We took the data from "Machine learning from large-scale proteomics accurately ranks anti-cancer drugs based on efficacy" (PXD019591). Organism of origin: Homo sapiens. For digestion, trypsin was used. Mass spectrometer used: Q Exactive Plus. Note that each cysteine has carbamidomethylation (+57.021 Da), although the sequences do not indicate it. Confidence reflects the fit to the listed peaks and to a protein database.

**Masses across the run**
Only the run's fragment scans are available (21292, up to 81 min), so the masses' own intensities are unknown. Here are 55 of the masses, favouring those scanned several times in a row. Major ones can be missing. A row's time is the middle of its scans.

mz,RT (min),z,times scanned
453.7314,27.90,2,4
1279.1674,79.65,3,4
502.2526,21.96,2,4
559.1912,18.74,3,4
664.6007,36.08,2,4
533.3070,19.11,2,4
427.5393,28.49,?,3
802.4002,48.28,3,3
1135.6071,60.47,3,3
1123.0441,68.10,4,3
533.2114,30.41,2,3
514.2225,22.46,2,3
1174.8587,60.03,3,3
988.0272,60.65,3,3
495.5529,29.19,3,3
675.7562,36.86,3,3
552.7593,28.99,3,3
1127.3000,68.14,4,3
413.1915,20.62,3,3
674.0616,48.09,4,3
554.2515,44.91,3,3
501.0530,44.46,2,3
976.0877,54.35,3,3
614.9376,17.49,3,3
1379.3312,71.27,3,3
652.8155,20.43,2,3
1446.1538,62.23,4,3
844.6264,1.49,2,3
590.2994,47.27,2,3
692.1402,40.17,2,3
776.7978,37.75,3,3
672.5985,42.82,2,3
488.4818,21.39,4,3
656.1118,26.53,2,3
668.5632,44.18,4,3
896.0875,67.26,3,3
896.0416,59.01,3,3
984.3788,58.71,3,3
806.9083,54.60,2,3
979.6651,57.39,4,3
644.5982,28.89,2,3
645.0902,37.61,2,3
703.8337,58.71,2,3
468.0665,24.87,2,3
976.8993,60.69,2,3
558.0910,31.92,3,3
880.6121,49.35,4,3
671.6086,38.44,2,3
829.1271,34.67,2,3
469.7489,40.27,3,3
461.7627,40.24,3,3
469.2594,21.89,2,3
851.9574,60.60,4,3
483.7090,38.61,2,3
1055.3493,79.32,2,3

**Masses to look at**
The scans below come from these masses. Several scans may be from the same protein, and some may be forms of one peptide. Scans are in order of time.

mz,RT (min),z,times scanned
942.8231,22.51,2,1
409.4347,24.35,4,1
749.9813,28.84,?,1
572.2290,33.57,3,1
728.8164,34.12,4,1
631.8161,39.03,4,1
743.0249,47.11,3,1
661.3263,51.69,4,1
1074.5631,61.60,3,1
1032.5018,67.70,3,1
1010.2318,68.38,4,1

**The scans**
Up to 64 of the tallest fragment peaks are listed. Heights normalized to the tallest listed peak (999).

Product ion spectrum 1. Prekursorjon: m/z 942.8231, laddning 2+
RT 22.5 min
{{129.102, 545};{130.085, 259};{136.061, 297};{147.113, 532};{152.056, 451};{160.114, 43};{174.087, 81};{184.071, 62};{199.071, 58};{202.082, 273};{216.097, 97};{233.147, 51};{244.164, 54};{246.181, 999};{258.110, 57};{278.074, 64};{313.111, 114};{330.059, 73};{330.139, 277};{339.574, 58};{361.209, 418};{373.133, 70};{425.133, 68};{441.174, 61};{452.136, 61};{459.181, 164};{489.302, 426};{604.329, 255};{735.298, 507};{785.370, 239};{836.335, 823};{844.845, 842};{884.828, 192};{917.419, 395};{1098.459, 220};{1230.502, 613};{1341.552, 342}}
Marked peaks: 147.113 = y1 +K, 246.181 = y2 +V, 361.209 = y3 +D, 489.302 = y4 +K, 604.329 = y5 +D, 202.082 = b2 +NS, 330.139 = b3 +Q, 459.181 = b4 +E, 129.102 = y1-H2O, 130.085 = y1-NH3, 917.419 = y8-H3PO4, 184.071 = b2-H2O, 313.111 = b3-NH3, 441.174 = b4-H2O, 174.087 = a2, 216.097 = int SQ, 258.110 = int QE, 373.133 = int QED
Sequence: NSQEDS[Phospho]EDS[Phospho]EDKDVK - confident

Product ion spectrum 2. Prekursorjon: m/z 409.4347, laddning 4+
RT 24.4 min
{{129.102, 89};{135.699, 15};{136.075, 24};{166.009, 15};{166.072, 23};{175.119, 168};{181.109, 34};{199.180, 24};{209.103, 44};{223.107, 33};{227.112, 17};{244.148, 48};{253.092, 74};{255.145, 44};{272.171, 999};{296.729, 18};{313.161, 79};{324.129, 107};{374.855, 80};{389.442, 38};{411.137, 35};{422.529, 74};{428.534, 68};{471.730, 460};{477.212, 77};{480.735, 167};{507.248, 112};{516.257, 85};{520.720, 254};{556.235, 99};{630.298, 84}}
Marked peaks: 175.119 = y1 +R, 272.171 = y2 +P, 507.248 = y8++, 411.137 = b3 +SRS[Phospho], 520.720 = b8++, 556.235 = b9++ +A, 255.145 = y2-NH3, 227.112 = b2-NH3, 313.161 = b3-H3PO4, 471.730 = b8-H3PO4++, 181.109 = int AH-CO, 209.103 = int AH, 253.092 = int HD, 324.129 = int DAH, 630.298 = int PNRFD
Sequence: SRS[Phospho]PNRFDAHDPR - fairly confident; or S[Phospho]RSPNRFDAHDPR - doubtful
These differ only in where the modification sits.

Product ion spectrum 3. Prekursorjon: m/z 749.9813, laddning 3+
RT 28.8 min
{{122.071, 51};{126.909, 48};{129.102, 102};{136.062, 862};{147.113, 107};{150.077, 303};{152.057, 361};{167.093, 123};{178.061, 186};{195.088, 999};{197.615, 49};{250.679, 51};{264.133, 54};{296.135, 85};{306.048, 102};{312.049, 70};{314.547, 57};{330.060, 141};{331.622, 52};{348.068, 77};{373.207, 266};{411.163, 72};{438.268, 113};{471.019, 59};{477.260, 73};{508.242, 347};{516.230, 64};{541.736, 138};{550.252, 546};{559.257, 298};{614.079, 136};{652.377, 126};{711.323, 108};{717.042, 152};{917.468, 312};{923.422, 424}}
Marked peaks: 147.113 = y1 +K, 373.207 = y3 +PE, 195.088 = b2 +GH, 296.135 = b3 +T, 411.163 = b4 +D, 129.102 = y1-H2O, 516.230 = b10-NH3++, 559.257 = b11-H3PO4++, 167.093 = a2
Sequence: GHTDTEGRPPS[Phospho]PPPTST[Phospho]PEK - tentative; or GHTDTEGRPPS[Phospho]PPPTS[Phospho]TPEK - doubtful; or GHTDTEGRPPS[Phospho]PPPT[Phospho]STPEK - doubtful; or GHTDT[Phospho]EGRPPSPPPTST[Phospho]PEK - doubtful
These differ only in where the modification sits.

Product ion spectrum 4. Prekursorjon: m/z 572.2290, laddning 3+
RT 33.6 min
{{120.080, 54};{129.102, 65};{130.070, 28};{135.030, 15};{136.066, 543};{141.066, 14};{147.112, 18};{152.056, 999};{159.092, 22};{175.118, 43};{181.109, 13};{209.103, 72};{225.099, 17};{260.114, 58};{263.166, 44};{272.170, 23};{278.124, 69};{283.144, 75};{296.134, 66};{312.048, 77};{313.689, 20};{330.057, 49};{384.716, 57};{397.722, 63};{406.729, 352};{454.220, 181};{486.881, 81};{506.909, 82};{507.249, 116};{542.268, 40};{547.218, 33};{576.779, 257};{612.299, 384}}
Marked peaks: 175.118 = y1 +R, 272.170 = y2 +P, 263.166 = y4++ +PR, 313.689 = y5++ +T, 406.729 = y6++ +W, 296.134 = b3 +ASH, 397.722 = y6-H2O++, 542.268 = y9-H3PO4++, 141.066 = b2-H2O, 278.124 = b3-H2O, 159.092 = W immonium
Sequence: ASHAS[Phospho]S[Phospho]SDWTPRPR - doubtful; or ASHAS[Phospho]SS[Phospho]DWTPRPR - doubtful; or AS[Phospho]HASS[Phospho]SDWTPRPR - doubtful; or AS[Phospho]HASSS[Phospho]DWTPRPR - doubtful
These differ only in where the modification sits.

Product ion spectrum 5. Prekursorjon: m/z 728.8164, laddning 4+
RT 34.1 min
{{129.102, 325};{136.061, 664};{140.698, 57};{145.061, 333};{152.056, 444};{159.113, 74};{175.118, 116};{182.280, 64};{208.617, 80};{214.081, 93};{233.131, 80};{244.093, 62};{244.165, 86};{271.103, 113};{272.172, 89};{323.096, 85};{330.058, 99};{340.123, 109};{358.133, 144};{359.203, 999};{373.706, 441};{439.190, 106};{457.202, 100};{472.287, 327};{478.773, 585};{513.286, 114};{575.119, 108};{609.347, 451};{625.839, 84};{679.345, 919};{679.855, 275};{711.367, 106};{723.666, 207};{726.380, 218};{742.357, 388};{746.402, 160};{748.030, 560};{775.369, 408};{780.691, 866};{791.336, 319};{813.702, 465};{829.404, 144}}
Marked peaks: 175.118 = y1 +R, 359.203 = y3 +PS, 472.287 = y4 +I, 609.347 = y5 +H, 746.402 = y6 +H, 373.706 = y6++, 478.773 = y8++ +PI, 775.369 = y13++, 145.061 = b2 +SG, 513.286 = y9-H3PO4++, 726.380 = y13-H3PO4++, 214.081 = b3-H2O, 271.103 = b4-H2O, 358.133 = b5-H2O, 457.202 = b6-H2O
Sequence: SGSGSVGNGSSRYS[Phospho]PSQNS[Phospho]PIHHIPSR - doubtful; or SGS[Phospho]GSVGNGSSRYSPSQNS[Phospho]PIHHIPSR - doubtful; or SGSGS[Phospho]VGNGSSRYSPSQNS[Phospho]PIHHIPSR - doubtful; or SGSGSVGNGSS[Phospho]RYSPSQNS[Phospho]PIHHIPSR - doubtful
These differ only in where the modification sits.

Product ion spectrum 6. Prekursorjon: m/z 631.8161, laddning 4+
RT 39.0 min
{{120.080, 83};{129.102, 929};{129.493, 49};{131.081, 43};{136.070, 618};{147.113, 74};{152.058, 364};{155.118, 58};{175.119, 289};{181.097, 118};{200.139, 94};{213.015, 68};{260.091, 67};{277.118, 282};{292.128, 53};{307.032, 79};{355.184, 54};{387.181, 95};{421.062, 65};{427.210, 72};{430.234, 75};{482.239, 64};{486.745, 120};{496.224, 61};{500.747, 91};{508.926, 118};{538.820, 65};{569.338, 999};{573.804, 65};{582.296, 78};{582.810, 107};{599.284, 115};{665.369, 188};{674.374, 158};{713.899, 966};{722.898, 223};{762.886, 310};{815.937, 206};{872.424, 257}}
Marked peaks: 175.119 = y1 +R, 569.338 = y5, 762.886 = y14++, 508.926 = y14+++, 200.139 = b2 +KA, 355.184 = b7++, 427.210 = b9++ +SG, 500.747 = b10++ +F, 665.369 = y13-H3PO4++, 713.899 = y14-H3PO4++, 815.937 = y16-H3PO4++, 292.128 = int SGF, 120.080 = F immonium
Sequence: KAPSTSHSGFPPVANGPRS[Phospho]PPSLR - fairly confident

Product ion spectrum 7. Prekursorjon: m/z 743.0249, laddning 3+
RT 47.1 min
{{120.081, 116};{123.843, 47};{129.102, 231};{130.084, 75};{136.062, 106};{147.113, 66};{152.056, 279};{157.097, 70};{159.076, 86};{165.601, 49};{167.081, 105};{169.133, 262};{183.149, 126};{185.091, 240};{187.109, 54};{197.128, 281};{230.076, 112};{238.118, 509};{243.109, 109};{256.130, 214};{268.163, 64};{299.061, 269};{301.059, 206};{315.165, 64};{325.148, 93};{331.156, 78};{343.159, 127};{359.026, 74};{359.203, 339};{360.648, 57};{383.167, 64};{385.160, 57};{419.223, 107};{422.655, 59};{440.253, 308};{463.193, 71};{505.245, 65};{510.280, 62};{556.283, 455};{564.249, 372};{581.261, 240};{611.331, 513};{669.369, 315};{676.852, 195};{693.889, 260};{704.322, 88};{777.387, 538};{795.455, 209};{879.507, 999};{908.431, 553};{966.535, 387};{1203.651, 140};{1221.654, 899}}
Marked peaks: 147.113 = y1 +K, 419.223 = y4 +SQG, 556.283 = y5 +H, 669.369 = y6 +L, 879.507 = y8 +PI, 440.253 = y8++, 966.535 = y9 +S, 1221.654 = y12 +PSA, 611.331 = y12++, 676.852 = y13++ +M, 129.102 = y1-H2O, 130.084 = y1-NH3, 187.109 = y2-NH3, 315.165 = y3-NH3, 510.280 = y10-H2O++, 1203.651 = y12-H2O, 238.118 = b3-H3PO4, 581.261 = b6-H3PO4, 777.387 = b8-H3PO4, 908.431 = b9-H3PO4, 157.097 = int PS-CO, 159.076 = int SA, 167.081 = int PS-H2O, 169.133 = int PV-CO, 185.091 = int PS, 197.128 = int PV, 243.109 = int NQ, 256.130 = int PSA, 343.159 = int PSAS
Sequence: T[Phospho]PGNQTPVMPSASPILHSQGK - tentative; or TPGNQT[Phospho]PVMPSASPILHSQGK - tentative
These differ only in where the modification sits.

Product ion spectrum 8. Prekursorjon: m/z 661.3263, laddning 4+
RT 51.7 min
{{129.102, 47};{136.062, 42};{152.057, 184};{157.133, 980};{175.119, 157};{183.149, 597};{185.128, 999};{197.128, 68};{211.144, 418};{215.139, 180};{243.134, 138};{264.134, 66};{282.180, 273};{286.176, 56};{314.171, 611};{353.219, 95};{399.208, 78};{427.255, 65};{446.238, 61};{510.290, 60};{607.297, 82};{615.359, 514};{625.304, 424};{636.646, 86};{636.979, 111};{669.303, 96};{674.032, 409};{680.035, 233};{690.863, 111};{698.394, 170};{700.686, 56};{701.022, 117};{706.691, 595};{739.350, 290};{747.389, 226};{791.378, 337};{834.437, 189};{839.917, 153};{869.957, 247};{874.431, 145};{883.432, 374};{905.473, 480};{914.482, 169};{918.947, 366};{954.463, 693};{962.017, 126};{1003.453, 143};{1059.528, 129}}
Marked peaks: 175.119 = y1 +R, 399.208 = y3 +SH, 625.304 = y5 +PE, 1003.453 = y17++, 669.303 = y17+++, 739.350 = y19+++ +PL, 185.128 = b2 +AL, 314.171 = b3 +E, 427.255 = b4 +L, 607.297 = y5-H2O, 791.378 = y7-H3PO4, 839.917 = y14-H3PO4++, 883.432 = y15-H3PO4++, 918.947 = y16-H3PO4++, 954.463 = y17-H3PO4++, 1059.528 = y19-H3PO4++, 157.133 = a2, 286.176 = a3, 183.149 = int LP-CO, 211.144 = int LP, 215.139 = int LE-CO, 243.134 = int LE, 282.180 = int PLA, 353.219 = int PLAA
Sequence: ALELPLAASSIPRPRT[Phospho]PS[Phospho]PESHR - tentative; or ALELPLAASS[Phospho]IPRPRTPS[Phospho]PESHR - tentative; or ALELPLAAS[Phospho]SIPRPRTPS[Phospho]PESHR - doubtful
These differ only in where the modification sits.

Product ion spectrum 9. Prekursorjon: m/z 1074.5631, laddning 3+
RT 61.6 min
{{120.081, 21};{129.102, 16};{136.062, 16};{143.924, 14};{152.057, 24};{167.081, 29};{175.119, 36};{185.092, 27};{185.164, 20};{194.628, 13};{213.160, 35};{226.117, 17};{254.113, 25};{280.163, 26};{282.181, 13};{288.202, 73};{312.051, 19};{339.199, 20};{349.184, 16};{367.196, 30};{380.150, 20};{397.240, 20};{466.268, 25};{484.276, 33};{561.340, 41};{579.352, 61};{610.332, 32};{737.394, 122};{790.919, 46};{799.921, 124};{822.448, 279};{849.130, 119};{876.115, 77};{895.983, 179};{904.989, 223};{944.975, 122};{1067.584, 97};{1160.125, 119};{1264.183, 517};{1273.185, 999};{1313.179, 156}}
Marked peaks: 175.119 = y1 +R, 288.202 = y2 +L, 822.448 = y7, 944.975 = y18++, 1313.179 = y28++, 213.160 = b2 +VL, 397.240 = b4 +SP, 484.276 = b5 +S, 610.332 = y5-H2O, 790.919 = y16-H3PO4++, 895.983 = y18-H3PO4++, 1264.183 = y28-H3PO4++, 282.181 = b3-H2O, 466.268 = b5-H2O, 579.352 = b6-H2O, 185.164 = a2, 167.081 = int SP-H2O, 185.092 = int SP, 226.117 = int PGA
Sequence: VLSPSLPGAGGAGGLVPLPGAPGGRPS[Phospho]PPNPELR - fairly confident

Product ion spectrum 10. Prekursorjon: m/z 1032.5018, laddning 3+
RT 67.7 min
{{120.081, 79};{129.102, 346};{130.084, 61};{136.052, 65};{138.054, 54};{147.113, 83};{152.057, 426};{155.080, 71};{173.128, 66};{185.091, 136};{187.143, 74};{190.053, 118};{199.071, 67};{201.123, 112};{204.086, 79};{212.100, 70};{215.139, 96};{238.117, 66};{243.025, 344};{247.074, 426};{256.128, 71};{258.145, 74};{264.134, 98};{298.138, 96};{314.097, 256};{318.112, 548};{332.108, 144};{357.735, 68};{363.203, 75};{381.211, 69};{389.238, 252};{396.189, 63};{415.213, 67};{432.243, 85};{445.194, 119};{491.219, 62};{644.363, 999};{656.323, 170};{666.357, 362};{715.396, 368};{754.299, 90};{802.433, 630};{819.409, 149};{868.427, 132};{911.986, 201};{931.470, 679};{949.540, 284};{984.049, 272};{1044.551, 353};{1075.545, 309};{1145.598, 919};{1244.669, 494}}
Marked peaks: 147.113 = y1 +K, 389.238 = y3 +LE, 644.363 = y6 +PSA, 715.396 = y7 +A, 802.433 = y8 +S, 931.470 = y9 +E, 1044.551 = y10 +L, 1145.598 = y11 +T, 1244.669 = y12 +V, 332.108 = b3 +DSE, 445.194 = b4 +L, 754.299 = b6 +KT[Phospho], 129.102 = y1-H2O, 130.084 = y1-NH3, 258.145 = y2-H2O, 314.097 = b3-H2O, 656.323 = b6-H3PO4, 155.080 = int GP, 173.128 = int VT-CO, 185.091 = int PS, 187.143 = int TL-CO, 201.123 = int VT, 215.139 = int TL, 238.117 = int SAP-H2O, 256.128 = int SAP, 381.211 = int PPSV
Sequence: DSELKT[Phospho]PPS[Phospho]VGPPSVTVVTLESAPSALEK - tentative; or DSELKT[Phospho]PPSVGPPS[Phospho]VTVVTLESAPSALEK - doubtful; or DSELKT[Phospho]PPSVGPPSVT[Phospho]VVTLESAPSALEK - doubtful
These differ only in where the modification sits.

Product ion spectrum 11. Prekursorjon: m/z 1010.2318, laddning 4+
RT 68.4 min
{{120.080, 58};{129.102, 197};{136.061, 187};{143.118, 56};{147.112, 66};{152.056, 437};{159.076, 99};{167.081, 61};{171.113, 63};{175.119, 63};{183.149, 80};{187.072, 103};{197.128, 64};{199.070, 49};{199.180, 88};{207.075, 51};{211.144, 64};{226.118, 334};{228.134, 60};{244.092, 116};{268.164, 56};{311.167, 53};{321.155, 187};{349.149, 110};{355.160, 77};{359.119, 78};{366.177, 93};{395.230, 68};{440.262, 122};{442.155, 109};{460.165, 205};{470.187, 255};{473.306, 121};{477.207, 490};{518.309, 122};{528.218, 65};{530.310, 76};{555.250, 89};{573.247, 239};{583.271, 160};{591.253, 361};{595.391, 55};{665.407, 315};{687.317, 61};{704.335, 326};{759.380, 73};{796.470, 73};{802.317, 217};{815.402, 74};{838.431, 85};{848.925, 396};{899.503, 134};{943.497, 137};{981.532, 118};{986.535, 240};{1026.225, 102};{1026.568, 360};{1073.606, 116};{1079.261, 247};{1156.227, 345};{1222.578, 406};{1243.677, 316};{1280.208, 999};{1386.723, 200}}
Marked peaks: no ion series assigned
Sequence: not identified

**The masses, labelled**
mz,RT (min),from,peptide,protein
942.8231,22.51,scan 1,NSQEDS[Phospho]EDS[Phospho]EDKDVK,NUCKS1
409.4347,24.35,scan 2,SRS[Phospho]PNRFDAHDPR (site uncertain),SPEN
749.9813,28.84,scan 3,GHTDTEGRPPS[Phospho]PPPTST[Phospho]PEK (only a guess),"HSF1, if the peptide is right"
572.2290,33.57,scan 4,ASHAS[Phospho]S[Phospho]SDWTPRPR (site uncertain),SIRT1
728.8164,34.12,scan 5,SGSGSVGNGSSRYS[Phospho]PSQNS[Phospho]PIHHIPSR (only a guess),"BCLAF1, if the peptide is right"
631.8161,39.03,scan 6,KAPSTSHSGFPPVANGPRS[Phospho]PPSLR,MAP1S
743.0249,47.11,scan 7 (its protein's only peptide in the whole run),T[Phospho]PGNQTPVMPSASPILHSQGK (site uncertain),BAZ2B (rests on one peptide)
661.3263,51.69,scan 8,ALELPLAASSIPRPRT[Phospho]PS[Phospho]PESHR (site uncertain),MAP1S
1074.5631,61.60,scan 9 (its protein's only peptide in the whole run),VLSPSLPGAGGAGGLVPLPGAPGGRPS[Phospho]PPNPELR,TBX1 (rests on one peptide)
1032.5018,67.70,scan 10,DSELKT[Phospho]PPS[Phospho]VGPPSVTVVTLESAPSALEK (site uncertain),SPEN
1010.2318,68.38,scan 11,unknown,-

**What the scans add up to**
- Scans 2 and 10: 2 peptides of Msx2-interacting protein (SPEN, Q96T58). These scans cover residues 188-200 and 1628-1656 of its 3664 residues.
- Scans 6 and 8: 2 peptides of Microtubule-associated protein 1S (MAP1S, Q66K74). These scans cover residues 564-587 and 623-645 of its 1059 residues.